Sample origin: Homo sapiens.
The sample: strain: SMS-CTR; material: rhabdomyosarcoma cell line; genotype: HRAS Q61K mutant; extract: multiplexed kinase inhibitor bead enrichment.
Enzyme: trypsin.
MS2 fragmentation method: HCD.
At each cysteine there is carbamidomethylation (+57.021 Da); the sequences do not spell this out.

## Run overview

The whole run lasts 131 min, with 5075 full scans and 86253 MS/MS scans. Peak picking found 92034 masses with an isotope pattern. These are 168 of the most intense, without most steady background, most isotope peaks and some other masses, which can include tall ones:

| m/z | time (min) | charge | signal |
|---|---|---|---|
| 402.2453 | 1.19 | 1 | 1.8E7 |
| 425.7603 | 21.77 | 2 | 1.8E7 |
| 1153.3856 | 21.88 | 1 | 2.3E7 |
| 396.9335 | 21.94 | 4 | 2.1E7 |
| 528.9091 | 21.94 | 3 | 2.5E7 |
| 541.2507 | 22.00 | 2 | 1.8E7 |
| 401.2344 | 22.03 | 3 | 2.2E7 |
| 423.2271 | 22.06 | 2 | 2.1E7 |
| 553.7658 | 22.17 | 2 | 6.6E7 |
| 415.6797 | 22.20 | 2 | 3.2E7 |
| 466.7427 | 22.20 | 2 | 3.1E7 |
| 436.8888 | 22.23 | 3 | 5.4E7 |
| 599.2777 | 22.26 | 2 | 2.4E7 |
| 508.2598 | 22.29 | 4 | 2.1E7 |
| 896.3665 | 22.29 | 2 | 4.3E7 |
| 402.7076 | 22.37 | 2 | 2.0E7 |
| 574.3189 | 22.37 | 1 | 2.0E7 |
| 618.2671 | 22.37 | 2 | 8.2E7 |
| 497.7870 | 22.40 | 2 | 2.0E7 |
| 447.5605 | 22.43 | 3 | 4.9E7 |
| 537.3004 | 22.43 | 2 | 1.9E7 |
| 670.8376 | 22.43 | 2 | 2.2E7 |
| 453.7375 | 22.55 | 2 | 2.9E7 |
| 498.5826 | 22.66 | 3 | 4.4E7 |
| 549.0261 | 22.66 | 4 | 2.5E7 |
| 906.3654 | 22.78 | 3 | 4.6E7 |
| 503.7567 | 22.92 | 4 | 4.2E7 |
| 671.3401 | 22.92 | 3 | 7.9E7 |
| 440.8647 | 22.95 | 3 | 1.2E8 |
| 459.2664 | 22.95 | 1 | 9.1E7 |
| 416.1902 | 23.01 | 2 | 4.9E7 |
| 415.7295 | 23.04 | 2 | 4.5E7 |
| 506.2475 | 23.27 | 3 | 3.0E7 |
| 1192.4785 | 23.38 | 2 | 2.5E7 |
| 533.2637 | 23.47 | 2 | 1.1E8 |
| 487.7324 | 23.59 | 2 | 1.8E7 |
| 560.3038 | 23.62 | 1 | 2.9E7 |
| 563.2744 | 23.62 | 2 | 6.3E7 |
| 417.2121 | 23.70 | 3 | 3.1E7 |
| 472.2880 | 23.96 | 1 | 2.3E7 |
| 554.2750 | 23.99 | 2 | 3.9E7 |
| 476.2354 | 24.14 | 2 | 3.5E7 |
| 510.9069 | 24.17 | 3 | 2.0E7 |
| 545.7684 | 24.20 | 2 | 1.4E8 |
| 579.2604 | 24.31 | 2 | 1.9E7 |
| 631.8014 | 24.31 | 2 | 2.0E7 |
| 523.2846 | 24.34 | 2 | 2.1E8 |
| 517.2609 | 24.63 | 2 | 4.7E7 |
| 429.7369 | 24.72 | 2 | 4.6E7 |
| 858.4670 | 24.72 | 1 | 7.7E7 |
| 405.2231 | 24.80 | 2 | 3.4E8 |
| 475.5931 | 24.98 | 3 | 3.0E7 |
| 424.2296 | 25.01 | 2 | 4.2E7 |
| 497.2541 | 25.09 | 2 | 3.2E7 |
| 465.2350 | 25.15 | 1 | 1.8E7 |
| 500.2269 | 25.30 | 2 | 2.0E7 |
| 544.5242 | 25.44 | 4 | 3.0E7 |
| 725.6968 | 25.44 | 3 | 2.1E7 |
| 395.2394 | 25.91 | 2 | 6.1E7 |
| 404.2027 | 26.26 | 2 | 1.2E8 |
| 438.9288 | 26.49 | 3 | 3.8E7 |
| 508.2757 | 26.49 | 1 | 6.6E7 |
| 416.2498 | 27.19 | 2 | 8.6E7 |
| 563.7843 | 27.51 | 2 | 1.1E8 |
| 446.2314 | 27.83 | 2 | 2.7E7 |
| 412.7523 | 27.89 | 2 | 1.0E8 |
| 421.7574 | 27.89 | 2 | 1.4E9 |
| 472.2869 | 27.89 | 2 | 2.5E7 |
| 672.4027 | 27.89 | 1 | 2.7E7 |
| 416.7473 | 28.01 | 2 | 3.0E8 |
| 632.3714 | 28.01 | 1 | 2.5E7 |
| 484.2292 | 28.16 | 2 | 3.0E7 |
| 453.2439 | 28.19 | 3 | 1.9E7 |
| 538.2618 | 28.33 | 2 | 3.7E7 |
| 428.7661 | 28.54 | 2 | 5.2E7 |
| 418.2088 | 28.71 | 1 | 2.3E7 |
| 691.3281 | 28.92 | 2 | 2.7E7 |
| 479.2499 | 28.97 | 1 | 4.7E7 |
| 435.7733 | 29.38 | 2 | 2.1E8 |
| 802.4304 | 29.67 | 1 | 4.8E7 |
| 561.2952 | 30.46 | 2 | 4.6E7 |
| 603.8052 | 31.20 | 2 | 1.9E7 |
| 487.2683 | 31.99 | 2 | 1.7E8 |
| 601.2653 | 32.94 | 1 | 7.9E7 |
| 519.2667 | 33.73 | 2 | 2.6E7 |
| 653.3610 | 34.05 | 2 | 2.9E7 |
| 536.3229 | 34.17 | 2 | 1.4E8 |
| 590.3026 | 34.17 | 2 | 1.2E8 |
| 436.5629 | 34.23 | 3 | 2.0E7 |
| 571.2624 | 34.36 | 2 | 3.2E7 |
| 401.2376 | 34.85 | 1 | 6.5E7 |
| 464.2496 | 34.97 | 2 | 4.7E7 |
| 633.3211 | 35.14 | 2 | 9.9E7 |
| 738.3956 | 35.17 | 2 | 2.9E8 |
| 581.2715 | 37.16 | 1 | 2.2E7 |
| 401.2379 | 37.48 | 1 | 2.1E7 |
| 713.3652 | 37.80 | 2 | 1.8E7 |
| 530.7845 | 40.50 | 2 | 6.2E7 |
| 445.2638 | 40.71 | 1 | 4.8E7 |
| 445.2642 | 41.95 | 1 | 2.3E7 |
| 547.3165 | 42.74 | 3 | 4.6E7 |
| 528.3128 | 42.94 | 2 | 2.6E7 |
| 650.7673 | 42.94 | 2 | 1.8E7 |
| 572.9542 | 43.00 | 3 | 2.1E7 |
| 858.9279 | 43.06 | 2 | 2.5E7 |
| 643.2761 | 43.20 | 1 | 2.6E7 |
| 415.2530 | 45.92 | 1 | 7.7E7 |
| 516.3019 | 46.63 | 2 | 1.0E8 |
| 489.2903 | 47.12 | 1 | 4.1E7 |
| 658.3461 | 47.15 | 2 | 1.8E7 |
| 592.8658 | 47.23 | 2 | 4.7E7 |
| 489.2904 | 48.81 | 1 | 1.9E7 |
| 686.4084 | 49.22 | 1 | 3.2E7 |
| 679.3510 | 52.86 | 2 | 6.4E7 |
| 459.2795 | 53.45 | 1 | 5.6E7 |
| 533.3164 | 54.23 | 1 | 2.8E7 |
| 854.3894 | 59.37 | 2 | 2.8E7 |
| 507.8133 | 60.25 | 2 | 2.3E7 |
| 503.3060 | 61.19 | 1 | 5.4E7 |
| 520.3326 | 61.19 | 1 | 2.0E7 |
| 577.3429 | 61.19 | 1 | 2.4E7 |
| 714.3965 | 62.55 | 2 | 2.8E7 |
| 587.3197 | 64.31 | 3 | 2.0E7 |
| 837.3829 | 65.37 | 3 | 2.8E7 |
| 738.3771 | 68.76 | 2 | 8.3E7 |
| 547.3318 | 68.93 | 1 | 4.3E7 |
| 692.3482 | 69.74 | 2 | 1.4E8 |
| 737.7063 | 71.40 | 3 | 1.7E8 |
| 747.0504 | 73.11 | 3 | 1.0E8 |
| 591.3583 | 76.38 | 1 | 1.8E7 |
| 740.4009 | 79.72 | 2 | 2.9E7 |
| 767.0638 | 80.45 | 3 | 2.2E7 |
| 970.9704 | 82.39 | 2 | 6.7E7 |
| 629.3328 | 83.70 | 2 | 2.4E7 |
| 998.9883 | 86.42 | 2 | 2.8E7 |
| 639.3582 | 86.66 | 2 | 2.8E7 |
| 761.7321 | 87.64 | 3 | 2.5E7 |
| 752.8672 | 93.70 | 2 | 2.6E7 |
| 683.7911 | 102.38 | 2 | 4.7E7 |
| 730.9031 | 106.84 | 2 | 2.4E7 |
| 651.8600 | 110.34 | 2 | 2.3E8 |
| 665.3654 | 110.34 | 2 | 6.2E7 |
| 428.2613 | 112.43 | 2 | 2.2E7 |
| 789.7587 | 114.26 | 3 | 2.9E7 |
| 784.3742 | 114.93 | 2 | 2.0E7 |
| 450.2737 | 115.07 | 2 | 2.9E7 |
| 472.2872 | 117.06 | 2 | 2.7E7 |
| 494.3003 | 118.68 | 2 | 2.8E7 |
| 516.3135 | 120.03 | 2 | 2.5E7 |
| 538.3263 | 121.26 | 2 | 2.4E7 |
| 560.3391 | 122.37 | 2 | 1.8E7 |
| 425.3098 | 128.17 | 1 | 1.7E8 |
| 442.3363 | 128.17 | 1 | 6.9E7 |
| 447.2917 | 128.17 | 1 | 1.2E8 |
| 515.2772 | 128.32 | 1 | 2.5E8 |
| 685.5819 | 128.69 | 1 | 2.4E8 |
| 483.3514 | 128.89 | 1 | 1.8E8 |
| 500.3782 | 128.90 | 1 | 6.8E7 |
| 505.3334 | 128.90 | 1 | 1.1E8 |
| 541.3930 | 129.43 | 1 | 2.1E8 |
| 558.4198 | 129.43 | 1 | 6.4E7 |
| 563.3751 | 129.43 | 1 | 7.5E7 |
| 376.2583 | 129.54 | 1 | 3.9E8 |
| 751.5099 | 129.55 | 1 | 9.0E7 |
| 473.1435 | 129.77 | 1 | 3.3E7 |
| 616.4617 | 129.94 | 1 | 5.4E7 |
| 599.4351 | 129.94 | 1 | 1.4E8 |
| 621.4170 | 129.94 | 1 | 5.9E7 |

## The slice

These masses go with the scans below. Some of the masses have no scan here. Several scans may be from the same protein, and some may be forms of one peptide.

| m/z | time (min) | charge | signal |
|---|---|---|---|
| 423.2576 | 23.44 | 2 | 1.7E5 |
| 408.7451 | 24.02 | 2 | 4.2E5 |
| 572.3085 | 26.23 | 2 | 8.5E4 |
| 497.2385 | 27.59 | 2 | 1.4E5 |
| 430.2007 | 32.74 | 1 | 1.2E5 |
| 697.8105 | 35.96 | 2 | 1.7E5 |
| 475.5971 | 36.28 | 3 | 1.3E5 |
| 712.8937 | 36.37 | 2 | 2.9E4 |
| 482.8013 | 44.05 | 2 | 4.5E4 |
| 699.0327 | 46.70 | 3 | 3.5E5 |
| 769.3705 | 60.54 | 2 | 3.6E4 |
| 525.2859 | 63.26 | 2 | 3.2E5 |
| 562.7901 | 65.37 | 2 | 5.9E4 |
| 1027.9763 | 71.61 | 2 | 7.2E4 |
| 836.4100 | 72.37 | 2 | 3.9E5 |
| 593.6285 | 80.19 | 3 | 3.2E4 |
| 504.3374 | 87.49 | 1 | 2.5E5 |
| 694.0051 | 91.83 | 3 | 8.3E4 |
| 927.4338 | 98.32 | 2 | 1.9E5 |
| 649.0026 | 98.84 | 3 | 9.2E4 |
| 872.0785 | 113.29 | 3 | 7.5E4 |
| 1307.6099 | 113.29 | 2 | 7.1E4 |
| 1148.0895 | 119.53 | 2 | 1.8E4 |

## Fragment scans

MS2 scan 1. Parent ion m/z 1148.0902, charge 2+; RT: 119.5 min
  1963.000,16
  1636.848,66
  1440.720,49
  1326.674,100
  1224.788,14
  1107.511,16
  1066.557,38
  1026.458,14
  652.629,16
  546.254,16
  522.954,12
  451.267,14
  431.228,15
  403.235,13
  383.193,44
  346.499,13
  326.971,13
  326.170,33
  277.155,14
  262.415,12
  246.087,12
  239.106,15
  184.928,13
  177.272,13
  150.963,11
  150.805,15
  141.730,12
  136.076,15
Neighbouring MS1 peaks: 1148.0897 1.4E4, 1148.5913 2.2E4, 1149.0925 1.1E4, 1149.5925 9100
Peptide call: IYGPLDPVNPYPEFLELYR
How sure: 90%
Source protein: Mesoderm-specific transcript homolog protein (MEST, Q5EB52)
Assigned peaks: 136.076 = immonium Y, 277.155 = b(2), 326.170 = internal PLD, 383.193 = internal GPLD, 403.235 = a(4), 431.228 = b(4), 451.267 = y(3), 1066.557 = b(10), 1326.674 = b(12), 1440.720 = y(11), 1636.848 = y(13)

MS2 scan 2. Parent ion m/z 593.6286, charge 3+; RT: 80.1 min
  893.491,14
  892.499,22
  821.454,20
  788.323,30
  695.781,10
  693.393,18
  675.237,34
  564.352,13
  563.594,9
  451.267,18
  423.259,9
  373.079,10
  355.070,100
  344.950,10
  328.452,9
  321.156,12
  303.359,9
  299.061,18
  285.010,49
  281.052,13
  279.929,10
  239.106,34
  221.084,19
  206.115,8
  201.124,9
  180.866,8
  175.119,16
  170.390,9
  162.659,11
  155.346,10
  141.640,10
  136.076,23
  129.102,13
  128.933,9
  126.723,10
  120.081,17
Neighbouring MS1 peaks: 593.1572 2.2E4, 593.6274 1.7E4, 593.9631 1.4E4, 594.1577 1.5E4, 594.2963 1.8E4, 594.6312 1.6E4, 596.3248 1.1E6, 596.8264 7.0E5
Peptide call: SHDYGDIVAQELLYR
How sure: 99%
Source protein: Mesoderm-specific transcript homolog protein (MEST, Q5EB52)
Assigned peaks: 136.076 = immonium Y, 175.119 = y(1), 321.156 = y(2)-NH3, 451.267 = y(3), 564.352 = y(4), 675.237 = b(6), 693.393 = y(5), 788.323 = b(7), 821.454 = y(6)

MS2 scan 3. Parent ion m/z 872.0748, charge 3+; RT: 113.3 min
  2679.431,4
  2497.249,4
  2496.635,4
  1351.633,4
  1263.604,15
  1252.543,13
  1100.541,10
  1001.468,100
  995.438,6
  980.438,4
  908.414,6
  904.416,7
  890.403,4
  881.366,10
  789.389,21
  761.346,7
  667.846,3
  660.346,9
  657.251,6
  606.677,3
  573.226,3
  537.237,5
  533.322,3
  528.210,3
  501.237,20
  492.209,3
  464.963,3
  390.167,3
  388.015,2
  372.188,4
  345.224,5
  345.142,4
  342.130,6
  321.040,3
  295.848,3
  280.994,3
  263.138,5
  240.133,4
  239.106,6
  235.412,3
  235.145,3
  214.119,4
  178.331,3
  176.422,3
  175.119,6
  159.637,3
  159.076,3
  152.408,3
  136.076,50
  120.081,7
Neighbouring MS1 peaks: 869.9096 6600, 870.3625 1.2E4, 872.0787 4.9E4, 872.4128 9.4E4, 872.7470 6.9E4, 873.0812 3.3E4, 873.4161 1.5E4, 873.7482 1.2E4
Peptide call: ASVNPEYFSAADVYVPDEWEVAR
How sure: 99%
Source protein: Insulin-like growth factor 1 receptor (IGF1R, P08069)
Assigned peaks: 120.081 = immonium F, 136.076 = immonium Y, 159.076 = b(2), 175.119 = y(1), 214.119 = internal VN, 235.145 = internal VY-CO, 240.133 = b(3)-H2O, 263.138 = internal VY, 342.130 = internal PDE, 345.142 = internal SAAD, 345.224 = y(3), 372.188 = b(4), 390.167 = internal PEY, 501.237 = y(8)++, 528.210 = internal PDEW, 537.237 = internal PEYF, 657.251 = internal PDEWE, 660.346 = y(5), 761.346 = b(7), 789.389 = y(6), 890.403 = b(8)-H2O, 904.416 = y(7), 908.414 = b(8), 995.438 = b(9), 1001.468 = y(8), 1100.541 = y(9), 1252.543 = b(12), 1263.604 = y(10)

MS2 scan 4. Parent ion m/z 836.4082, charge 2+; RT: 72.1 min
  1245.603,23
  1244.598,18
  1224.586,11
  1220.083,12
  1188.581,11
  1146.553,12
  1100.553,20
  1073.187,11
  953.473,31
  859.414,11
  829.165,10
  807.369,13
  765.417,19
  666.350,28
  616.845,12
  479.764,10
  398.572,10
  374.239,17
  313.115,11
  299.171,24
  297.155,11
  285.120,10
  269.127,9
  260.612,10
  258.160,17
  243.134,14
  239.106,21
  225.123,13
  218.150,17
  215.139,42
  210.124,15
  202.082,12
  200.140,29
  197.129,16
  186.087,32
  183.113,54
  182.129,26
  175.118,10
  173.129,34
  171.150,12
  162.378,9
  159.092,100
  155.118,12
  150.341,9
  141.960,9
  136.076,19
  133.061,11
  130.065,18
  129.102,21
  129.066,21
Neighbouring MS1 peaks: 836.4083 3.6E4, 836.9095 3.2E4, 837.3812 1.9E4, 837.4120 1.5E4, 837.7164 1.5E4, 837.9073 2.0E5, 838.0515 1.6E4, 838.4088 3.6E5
Peptide call: ELGQGSFGMVYEGVAK
How sure: 99%
Source protein: Insulin-like growth factor 1 receptor (IGF1R, P08069)
Assigned peaks: 129.102 = y(1)-H2O, 136.076 = immonium Y, 200.140 = y(2)-H2O, 215.139 = a(2), 218.150 = y(2), 225.123 = b(2)-H2O, 243.134 = b(2), 299.171 = internal LGQ, 374.239 = y(4), 666.350 = y(6), 765.417 = y(7), 953.473 = y(9), 1100.553 = y(10), 1244.598 = y(12), 1245.603 = y(12) isotope

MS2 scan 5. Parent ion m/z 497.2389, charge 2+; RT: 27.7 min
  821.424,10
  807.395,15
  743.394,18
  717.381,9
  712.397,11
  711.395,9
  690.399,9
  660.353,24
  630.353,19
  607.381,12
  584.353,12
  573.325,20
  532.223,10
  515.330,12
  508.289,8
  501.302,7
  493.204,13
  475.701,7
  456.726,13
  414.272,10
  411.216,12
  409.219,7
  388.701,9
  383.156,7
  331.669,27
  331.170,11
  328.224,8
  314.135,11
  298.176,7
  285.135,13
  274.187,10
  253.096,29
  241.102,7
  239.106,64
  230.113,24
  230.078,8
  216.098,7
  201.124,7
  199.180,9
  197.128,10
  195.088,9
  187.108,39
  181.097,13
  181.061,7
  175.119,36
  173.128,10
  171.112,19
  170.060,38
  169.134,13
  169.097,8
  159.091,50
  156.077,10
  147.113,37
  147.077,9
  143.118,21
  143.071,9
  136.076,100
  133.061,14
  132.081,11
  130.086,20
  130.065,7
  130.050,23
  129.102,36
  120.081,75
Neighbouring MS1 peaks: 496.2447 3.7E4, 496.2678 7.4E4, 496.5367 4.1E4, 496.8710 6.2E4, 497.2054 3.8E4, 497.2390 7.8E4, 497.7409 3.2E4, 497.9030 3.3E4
Peptide call: WM(+15.99)SPESLK
How sure: 90%
Source protein: Insulin-like growth factor 1 receptor (IGF1R, P08069)
Assigned peaks: 129.102 = y(1)-H2O, 130.086 = y(1)-NH3, 147.113 = y(1), 159.091 = immonium W, 573.325 = y(5), 660.353 = y(6), 743.394 = y(7)-CH4SO, 807.395 = y(7)

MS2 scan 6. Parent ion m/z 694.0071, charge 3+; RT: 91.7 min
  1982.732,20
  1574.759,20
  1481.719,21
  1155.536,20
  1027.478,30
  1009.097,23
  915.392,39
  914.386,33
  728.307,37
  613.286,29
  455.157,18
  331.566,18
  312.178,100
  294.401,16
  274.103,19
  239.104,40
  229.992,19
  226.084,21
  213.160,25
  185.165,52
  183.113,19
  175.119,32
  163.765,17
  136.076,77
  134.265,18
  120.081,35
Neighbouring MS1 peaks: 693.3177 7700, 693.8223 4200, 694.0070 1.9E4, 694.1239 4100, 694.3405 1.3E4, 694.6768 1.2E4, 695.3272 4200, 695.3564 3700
Peptide call: VLDNQNLQQLWDWDHR
How sure: 99%
Source protein: Insulin-like growth factor 1 receptor (IGF1R, P08069)
Assigned peaks: 175.119 = y(1), 185.165 = a(2), 213.160 = b(2), 312.178 = y(2), 613.286 = y(4), 728.307 = y(5), 914.386 = y(6), 1027.478 = y(7), 1155.536 = y(8)

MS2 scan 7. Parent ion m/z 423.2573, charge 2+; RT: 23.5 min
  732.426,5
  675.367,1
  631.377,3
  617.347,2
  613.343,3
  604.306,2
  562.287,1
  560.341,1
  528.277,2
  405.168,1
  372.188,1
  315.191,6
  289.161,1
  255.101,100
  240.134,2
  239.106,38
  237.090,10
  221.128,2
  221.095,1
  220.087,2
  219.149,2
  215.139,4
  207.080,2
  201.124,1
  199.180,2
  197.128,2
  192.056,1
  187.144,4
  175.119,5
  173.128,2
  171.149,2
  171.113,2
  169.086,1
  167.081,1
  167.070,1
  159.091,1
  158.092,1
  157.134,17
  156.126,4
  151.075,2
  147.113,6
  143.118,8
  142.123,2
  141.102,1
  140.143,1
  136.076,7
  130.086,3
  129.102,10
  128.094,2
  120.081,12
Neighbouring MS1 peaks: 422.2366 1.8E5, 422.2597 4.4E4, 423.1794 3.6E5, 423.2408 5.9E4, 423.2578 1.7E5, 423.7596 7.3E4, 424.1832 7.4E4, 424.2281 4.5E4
Peptide call: ITATQALK
How sure: 90%
Source protein: Cyclin-dependent kinase 7 (CDK7, P50613)
Assigned peaks: 129.102 = y(1)-H2O, 130.086 = y(1)-NH3, 147.113 = y(1), 187.144 = a(2), 197.128 = b(2)-H2O, 215.139 = b(2), 560.341 = y(5), 631.377 = y(6), 732.426 = y(7)

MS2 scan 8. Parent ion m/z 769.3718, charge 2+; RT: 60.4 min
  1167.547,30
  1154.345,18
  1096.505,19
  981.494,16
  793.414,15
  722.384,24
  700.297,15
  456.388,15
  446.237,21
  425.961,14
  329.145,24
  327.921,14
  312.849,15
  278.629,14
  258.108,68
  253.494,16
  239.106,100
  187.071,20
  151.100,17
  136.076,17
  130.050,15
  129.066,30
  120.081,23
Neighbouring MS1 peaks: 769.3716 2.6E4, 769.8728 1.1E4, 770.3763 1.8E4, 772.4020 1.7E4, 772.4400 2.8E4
Peptide call: AGEIADGMAYLNANK
How sure: 99%
Source protein: Insulin-like growth factor 1 receptor (IGF1R, P08069)
Assigned peaks: 129.066 = b(2), 136.076 = immonium Y, 187.071 = internal GE, 258.108 = b(3), 446.237 = y(4), 722.384 = y(6), 793.414 = y(7), 1096.505 = y(10), 1167.547 = y(11)

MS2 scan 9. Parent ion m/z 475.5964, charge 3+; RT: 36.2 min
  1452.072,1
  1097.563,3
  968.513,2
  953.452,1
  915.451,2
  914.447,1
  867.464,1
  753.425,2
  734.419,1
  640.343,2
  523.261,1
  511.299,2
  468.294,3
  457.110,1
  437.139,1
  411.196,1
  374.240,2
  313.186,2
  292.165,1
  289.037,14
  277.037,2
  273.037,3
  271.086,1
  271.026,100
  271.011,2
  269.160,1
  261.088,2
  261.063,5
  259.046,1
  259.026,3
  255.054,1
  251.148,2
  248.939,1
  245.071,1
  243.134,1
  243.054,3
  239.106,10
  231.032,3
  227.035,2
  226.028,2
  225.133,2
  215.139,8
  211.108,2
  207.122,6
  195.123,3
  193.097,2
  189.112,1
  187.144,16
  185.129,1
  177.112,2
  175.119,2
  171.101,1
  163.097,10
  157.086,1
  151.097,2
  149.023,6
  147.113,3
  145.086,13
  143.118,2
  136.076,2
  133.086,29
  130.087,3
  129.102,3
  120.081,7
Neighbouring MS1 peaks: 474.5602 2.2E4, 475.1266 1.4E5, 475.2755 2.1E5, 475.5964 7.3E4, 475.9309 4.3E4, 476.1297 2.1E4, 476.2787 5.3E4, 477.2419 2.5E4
Peptide call: ITLETNIEHNLK
How sure: 90%
Source protein: STE20-like serine/threonine-protein kinase (SLK, Q9H2G2)
Assigned peaks: 129.102 = y(1)-H2O, 130.087 = y(1)-NH3, 147.113 = y(1), 187.144 = a(2), 215.139 = b(2), 374.240 = y(3), 511.299 = y(4), 640.343 = y(5), 753.425 = y(6), 867.464 = y(7), 968.513 = y(8), 1097.563 = y(9)

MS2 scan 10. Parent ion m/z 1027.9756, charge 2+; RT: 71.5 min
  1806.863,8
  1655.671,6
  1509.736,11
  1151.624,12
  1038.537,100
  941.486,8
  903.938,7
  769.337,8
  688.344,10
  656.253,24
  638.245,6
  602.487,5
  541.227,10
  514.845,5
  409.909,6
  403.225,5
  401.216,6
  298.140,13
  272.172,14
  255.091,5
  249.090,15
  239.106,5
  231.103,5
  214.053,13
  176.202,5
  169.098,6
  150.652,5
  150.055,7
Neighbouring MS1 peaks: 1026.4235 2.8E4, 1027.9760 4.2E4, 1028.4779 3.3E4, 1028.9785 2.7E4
Peptide call: TM(+15.99)PAEGADDIPGPVTWEPR
How sure: 90%
Source protein: Insulin-like growth factor 1 receptor (IGF1R, P08069)
Assigned peaks: 169.098 = internal PA, 249.090 = b(2), 272.172 = y(2), 298.140 = internal PAE, 401.216 = y(3), 541.227 = internal PAEGAD, 688.344 = y(5), 903.938 = y(17)++, 941.486 = y(8), 1038.537 = y(9), 1151.624 = y(10), 1509.736 = y(14), 1806.863 = y(17)

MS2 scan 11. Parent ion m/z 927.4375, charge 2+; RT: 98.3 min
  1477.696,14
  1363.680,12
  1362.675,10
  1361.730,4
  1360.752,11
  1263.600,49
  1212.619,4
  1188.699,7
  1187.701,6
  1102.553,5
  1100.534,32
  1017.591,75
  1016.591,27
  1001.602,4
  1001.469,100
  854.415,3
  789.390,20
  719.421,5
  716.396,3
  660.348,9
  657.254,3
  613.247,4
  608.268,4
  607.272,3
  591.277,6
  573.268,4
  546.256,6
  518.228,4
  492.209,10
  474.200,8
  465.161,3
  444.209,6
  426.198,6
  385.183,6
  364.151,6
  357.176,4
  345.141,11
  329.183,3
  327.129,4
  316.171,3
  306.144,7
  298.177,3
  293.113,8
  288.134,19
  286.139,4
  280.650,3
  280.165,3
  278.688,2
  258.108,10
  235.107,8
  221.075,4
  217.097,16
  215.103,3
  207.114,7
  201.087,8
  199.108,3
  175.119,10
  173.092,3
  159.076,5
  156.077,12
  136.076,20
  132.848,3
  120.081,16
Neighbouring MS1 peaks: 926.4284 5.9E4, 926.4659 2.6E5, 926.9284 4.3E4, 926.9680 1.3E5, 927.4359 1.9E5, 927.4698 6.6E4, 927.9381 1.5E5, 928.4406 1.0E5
Against scan 3, this peptide measures about 760.34 Da lighter. Recurring here: that scan's y(1), y(5), y(6), y(8), y(9) and y(10). Shifted by that mass: scan 3's b(12) to 492.209 (b(5) here).
Peptide call: FSAADVYVPDEWEVAR
How sure: 99%
Source protein: Insulin-like growth factor 1 receptor (IGF1R, P08069)
Assigned peaks: 120.081 = immonium F, 136.076 = immonium Y, 159.076 = internal SA, 175.119 = y(1), 207.114 = a(2), 215.103 = internal DV, 217.097 = b(2)-H2O, 235.107 = b(2), 258.108 = internal AAD, 286.139 = internal ADV, 288.134 = b(3)-H2O, 306.144 = b(3), 345.141 = internal SAAD, 357.176 = internal AADV, 474.200 = b(5)-H2O, 492.209 = b(5), 573.268 = b(6)-H2O, 591.277 = b(6), 657.254 = internal PDEWE, 660.348 = y(5), 789.390 = y(6), 1001.469 = y(8), 1100.534 = y(9), 1263.600 = y(10), 1362.675 = y(11), 1363.680 = y(11) isotope, 1477.696 = y(12)

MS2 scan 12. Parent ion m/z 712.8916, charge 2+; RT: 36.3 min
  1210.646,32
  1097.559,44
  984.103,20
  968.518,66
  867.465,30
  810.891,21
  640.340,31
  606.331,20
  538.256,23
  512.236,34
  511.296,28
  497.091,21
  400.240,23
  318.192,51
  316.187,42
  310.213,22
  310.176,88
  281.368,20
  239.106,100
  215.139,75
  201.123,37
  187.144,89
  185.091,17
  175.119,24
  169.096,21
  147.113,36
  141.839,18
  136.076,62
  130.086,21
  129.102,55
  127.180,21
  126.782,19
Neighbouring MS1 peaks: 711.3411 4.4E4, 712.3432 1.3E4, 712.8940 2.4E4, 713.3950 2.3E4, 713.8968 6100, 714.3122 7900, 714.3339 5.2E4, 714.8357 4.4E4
The same neutral mass as scan 9, at another charge and at about the same time. The peaks in common include scan 9's b(2), y(1), y(4), y(5), y(7), y(8) and y(9).
Peptide call: ITLETNIEHNLK
How sure: 99%
Source protein: STE20-like serine/threonine-protein kinase (SLK, Q9H2G2)
Assigned peaks: 129.102 = y(1)-H2O, 130.086 = y(1)-NH3, 147.113 = y(1), 187.144 = a(2), 215.139 = b(2), 310.213 = b(3)-H2O, 511.296 = y(4), 640.340 = y(5), 867.465 = y(7), 968.518 = y(8), 1097.559 = y(9), 1210.646 = y(10)

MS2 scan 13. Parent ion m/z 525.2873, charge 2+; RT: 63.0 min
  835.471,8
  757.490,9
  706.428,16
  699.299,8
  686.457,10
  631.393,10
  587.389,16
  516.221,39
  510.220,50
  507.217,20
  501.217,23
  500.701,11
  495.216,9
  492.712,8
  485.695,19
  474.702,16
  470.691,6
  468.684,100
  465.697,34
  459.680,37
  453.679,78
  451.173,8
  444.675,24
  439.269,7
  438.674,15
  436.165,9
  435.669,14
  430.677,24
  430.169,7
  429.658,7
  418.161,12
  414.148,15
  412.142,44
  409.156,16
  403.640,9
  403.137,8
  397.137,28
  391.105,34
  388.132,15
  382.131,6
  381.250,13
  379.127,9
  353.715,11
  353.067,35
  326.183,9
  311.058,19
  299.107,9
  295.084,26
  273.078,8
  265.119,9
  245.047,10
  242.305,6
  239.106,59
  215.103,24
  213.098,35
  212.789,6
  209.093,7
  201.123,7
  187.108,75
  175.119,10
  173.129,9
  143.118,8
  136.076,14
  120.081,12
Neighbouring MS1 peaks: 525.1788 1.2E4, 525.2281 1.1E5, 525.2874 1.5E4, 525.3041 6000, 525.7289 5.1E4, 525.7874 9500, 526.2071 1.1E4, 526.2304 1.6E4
Peptide call: DVEPGILLHG
How sure: 65%
Source protein: Insulin-like growth factor 1 receptor (IGF1R, P08069), if the peptide is right
Assigned peaks: 187.108 = a(2), 213.098 = y(2), 215.103 = b(2), 326.183 = y(3), 353.715 = y(7)++, 439.269 = y(4), 706.428 = y(7), 835.471 = y(8)

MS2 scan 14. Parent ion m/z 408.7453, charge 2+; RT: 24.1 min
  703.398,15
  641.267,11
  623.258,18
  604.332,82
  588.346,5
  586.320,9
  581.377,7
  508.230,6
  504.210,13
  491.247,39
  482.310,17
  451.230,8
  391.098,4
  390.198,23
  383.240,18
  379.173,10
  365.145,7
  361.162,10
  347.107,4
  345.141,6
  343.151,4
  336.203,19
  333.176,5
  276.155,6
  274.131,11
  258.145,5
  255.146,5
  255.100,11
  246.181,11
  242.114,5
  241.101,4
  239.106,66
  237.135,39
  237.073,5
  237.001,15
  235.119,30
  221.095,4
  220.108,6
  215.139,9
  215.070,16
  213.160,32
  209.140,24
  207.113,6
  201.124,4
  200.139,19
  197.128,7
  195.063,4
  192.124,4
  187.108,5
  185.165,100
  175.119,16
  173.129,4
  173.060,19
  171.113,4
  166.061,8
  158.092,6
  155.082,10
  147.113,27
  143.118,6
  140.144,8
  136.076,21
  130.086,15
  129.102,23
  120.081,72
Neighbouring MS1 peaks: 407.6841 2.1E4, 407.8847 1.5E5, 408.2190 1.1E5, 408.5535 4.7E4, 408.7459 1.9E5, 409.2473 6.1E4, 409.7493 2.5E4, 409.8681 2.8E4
Peptide call: LVLTGGEK
How sure: 99%
Source protein: 5'-AMP-activated protein kinase subunit gamma-1 (PRKAG1, P54619)
Assigned peaks: 129.102 = y(1)-H2O, 130.086 = y(1)-NH3, 147.113 = y(1), 185.165 = a(2), 213.160 = b(2), 258.145 = y(2)-H2O, 276.155 = y(2), 333.176 = y(3), 345.141 = internal TGGE, 390.198 = y(4), 491.247 = y(5), 586.320 = y(6)-H2O, 604.332 = y(6), 703.398 = y(7)

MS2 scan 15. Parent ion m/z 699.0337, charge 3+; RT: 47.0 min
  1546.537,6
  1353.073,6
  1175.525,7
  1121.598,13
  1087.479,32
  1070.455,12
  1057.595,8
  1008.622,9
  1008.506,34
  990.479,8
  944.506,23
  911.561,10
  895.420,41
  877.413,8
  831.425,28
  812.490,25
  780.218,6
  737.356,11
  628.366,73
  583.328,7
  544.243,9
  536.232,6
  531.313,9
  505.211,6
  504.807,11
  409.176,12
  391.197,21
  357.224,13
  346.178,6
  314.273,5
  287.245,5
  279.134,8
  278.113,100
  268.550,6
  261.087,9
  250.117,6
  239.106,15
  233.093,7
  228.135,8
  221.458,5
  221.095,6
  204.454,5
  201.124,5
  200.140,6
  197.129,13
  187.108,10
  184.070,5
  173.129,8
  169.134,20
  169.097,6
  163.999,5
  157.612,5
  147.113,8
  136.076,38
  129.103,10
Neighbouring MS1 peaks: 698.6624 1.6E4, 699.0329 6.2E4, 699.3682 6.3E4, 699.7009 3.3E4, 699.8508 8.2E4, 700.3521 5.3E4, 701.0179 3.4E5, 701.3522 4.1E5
Peptide call: SLRPEM(+15.99)ENNPVLAPPSLSK
How sure: 99%
Source protein: Insulin-like growth factor 1 receptor (IGF1R, P08069)
Assigned peaks: 129.103 = y(1)-H2O, 147.113 = y(1), 173.129 = a(2), 201.124 = b(2), 357.224 = b(3), 504.807 = y(10)++, 531.313 = y(5), 544.243 = b(9)++, 583.328 = b(5), 628.366 = y(6), 812.490 = y(8), 831.425 = b(15)++, 911.561 = y(9), 1008.622 = y(10), 1070.455 = b(9)-NH3, 1087.479 = b(9)

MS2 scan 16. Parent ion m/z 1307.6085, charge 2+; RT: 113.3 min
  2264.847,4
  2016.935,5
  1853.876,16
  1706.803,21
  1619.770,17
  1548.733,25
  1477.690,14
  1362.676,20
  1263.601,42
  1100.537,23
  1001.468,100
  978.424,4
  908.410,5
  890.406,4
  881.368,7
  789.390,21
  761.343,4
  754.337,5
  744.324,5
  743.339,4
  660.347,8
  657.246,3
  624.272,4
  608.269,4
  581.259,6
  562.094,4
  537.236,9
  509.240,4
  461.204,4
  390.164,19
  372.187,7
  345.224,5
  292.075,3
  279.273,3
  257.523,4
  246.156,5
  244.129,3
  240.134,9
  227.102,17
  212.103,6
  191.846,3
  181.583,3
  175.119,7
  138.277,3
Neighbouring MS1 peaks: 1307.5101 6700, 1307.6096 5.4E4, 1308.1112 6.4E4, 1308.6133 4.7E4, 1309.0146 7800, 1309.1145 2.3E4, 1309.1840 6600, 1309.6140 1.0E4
The same neutral mass as scan 3, in a different charge state and at about the same time. Shared peaks include scan 3's b(8), y(1), y(3), y(5), y(6), y(8), y(9) and y(10).
Peptide call: ASVNPEYFSAADVYVPDEWEVAR
How sure: 99%
Source protein: Insulin-like growth factor 1 receptor (IGF1R, P08069)
Assigned peaks: 175.119 = y(1), 212.103 = internal NP, 227.102 = internal PE, 240.134 = b(3)-H2O, 246.156 = y(2), 345.224 = y(3), 372.187 = b(4), 390.164 = internal PEY, 537.236 = internal PEYF, 581.259 = b(6)-NH3, 660.347 = y(5), 743.339 = b(7)-H2O, 744.324 = b(7)-NH3, 761.343 = b(7), 789.390 = y(6), 890.406 = b(8)-H2O, 908.410 = b(8), 978.424 = b(9)-NH3, 1001.468 = y(8), 1100.537 = y(9), 1263.601 = y(10), 1362.676 = y(11), 1477.690 = y(12), 1548.733 = y(13), 1619.770 = y(14), 1706.803 = y(15), 1853.876 = y(16), 2016.935 = y(17)

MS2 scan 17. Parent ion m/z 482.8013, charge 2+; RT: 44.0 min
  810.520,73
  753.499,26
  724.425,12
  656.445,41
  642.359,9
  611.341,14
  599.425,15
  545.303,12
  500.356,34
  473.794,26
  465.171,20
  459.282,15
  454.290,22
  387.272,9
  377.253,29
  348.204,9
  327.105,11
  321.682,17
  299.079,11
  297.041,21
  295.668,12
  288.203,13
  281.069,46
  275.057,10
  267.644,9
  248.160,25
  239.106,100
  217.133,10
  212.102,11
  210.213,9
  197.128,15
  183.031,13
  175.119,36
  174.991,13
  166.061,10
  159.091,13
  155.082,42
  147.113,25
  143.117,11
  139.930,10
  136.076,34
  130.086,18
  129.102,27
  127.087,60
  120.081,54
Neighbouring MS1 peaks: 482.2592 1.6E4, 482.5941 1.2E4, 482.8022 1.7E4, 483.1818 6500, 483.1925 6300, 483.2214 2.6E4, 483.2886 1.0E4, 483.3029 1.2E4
Peptide call: GPGPGVLVLR
How sure: 99%
Source protein: Insulin-like growth factor 1 receptor (IGF1R, P08069)
Assigned peaks: 127.087 = a(2), 155.082 = b(2), 175.119 = y(1), 212.102 = b(3), 288.203 = y(2), 377.253 = y(7)++, 387.272 = y(3), 454.290 = y(9)++, 473.794 = precursor-H2O++, 500.356 = y(4), 599.425 = y(5), 656.445 = y(6), 753.499 = y(7), 810.520 = y(8)

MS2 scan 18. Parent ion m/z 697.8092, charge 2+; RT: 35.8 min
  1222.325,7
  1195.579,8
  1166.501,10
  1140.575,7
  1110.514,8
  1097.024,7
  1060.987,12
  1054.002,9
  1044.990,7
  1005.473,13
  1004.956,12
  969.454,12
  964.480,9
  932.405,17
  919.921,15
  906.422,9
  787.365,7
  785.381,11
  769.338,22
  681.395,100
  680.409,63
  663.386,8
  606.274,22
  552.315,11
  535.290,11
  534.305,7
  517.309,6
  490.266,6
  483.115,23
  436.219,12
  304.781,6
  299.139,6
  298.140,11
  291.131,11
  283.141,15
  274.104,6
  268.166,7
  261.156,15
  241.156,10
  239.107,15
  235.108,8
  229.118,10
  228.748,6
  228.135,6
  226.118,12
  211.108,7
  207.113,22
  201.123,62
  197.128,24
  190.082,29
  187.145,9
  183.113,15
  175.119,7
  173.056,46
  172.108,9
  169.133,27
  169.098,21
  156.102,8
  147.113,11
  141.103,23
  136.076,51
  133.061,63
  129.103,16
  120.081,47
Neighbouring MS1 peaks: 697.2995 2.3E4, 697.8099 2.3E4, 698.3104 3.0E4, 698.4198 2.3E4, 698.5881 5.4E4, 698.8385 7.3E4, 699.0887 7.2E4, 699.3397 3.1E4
Peptide call: EVSFYYSEENK
How sure: 99%
Source protein: Insulin-like growth factor 1 receptor (IGF1R, P08069)
Assigned peaks: 120.081 = immonium F, 129.103 = y(1)-H2O, 136.076 = immonium Y, 147.113 = y(1), 201.123 = a(2), 211.108 = b(2)-H2O, 229.118 = b(2), 261.156 = y(2), 298.140 = b(3)-H2O, 606.274 = y(5), 769.338 = y(6), 932.405 = y(7), 1166.501 = y(9)

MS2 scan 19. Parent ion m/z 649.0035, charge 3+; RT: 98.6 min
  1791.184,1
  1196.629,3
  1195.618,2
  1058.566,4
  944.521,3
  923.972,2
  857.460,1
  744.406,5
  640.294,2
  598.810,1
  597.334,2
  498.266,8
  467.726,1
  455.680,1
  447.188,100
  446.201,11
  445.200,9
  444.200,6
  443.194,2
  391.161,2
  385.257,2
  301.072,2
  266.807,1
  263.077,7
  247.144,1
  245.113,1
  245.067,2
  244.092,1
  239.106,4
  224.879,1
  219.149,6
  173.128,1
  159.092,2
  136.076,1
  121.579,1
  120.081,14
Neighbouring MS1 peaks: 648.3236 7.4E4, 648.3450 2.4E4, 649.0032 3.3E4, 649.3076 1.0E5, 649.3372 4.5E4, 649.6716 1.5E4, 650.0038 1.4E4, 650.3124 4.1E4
Peptide call: VFENFLHNSIFVPRPE
How sure: 99%
Source protein: Insulin-like growth factor 1 receptor (IGF1R, P08069)
Assigned peaks: 120.081 = immonium F, 219.149 = a(2), 245.113 = y(2), 247.144 = b(2), 391.161 = internal FEN, 498.266 = y(4), 597.334 = y(5), 744.406 = y(6), 944.521 = y(8), 1058.566 = y(9), 1195.618 = y(10)

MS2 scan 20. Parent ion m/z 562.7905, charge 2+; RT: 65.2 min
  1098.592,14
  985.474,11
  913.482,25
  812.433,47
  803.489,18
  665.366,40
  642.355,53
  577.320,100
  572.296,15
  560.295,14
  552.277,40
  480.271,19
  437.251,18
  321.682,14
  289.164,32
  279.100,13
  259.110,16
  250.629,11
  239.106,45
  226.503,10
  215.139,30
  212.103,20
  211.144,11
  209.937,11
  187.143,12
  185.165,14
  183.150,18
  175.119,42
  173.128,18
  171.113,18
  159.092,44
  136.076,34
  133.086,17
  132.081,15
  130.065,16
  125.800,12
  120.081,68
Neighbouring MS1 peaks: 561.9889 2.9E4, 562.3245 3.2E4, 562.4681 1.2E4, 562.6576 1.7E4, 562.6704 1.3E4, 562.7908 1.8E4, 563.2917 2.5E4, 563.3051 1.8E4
Peptide call: NPTFLDYVR
How sure: 99%
Source protein: Sterol O-acyltransferase 1 (SOAT1, P35610)
Assigned peaks: 120.081 = immonium F, 136.076 = immonium Y, 175.119 = y(1), 212.103 = b(2), 437.251 = y(3), 552.277 = y(4), 665.366 = y(5), 812.433 = y(6), 913.482 = y(7)

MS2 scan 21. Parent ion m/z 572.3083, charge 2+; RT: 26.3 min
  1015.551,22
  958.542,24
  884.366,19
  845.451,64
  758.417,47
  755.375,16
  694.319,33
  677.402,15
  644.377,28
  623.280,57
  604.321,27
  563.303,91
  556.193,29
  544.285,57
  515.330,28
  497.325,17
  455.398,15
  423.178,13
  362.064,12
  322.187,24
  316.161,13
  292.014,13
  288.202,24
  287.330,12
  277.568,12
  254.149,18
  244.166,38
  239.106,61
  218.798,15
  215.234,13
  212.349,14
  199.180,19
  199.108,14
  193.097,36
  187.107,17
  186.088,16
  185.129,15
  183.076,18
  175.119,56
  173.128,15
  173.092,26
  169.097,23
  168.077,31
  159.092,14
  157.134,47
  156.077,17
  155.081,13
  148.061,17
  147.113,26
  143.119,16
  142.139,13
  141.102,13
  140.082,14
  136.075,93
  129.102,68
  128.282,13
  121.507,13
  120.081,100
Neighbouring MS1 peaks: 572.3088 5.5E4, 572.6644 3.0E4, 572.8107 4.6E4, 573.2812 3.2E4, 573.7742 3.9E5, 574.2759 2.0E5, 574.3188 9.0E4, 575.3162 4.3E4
Peptide call: QGLSNEQVLR
How sure: 99%
Source protein: Insulin-like growth factor 1 receptor (IGF1R, P08069)
Assigned peaks: 168.077 = b(2)-H2O, 175.119 = y(1), 186.088 = b(2), 288.202 = y(2), 515.330 = y(4), 563.303 = precursor-H2O++, 644.377 = y(5), 758.417 = y(6), 845.451 = y(7), 958.542 = y(8), 1015.551 = y(9)

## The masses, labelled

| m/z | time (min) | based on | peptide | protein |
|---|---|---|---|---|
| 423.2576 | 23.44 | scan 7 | ITATQALK | CDK7 |
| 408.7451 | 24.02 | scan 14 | LVLTGGEK | PRKAG1 |
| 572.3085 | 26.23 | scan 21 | QGLSNEQVLR | IGF1R |
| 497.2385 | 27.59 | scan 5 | WM(+15.99)SPESLK | IGF1R |
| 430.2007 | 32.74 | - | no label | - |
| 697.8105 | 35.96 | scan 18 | EVSFYYSEENK | IGF1R |
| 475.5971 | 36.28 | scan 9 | ITLETNIEHNLK | SLK |
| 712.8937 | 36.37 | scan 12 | ITLETNIEHNLK | SLK |
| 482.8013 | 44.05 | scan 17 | GPGPGVLVLR | IGF1R |
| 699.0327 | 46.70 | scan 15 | SLRPEM(+15.99)ENNPVLAPPSLSK | IGF1R |
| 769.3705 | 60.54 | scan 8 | AGEIADGMAYLNANK | IGF1R |
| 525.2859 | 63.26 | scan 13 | DVEPGILLHG (uncertain) | IGF1R, if the peptide is right |
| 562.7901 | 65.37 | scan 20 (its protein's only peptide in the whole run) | NPTFLDYVR | SOAT1 (rests on one peptide) |
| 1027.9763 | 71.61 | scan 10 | TM(+15.99)PAEGADDIPGPVTWEPR | IGF1R |
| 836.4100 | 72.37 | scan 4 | ELGQGSFGMVYEGVAK | IGF1R |
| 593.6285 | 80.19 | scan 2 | SHDYGDIVAQELLYR | MEST |
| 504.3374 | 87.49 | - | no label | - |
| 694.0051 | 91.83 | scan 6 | VLDNQNLQQLWDWDHR | IGF1R |
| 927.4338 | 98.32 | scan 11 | FSAADVYVPDEWEVAR | IGF1R |
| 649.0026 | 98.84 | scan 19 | VFENFLHNSIFVPRPE | IGF1R |
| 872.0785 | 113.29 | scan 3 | ASVNPEYFSAADVYVPDEWEVAR | IGF1R |
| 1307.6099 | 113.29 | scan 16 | ASVNPEYFSAADVYVPDEWEVAR | IGF1R |
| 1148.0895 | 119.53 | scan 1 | IYGPLDPVNPYPEFLELYR | MEST |

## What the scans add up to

- Scans 1 and 2: 2 peptides of Mesoderm-specific transcript homolog protein (MEST, Q5EB52). These scans cover residues 145-159 and 279-297 of its 335 residues.
- Scans 3, 4, 5, 6, 8, 10, 11, 15, 16, 17, 18, 19 and 21: 12 peptides of Insulin-like growth factor 1 receptor (IGF1R, P08069). These scans cover residues 422-437, 721-736, 825-843, 974-996, 1004-1019, 1093-1111, 1116-1130, 1178-1185, 1214-1223, 1276-1286 and 1328-1337 of its 1367 residues. Scan 13 may belong here too.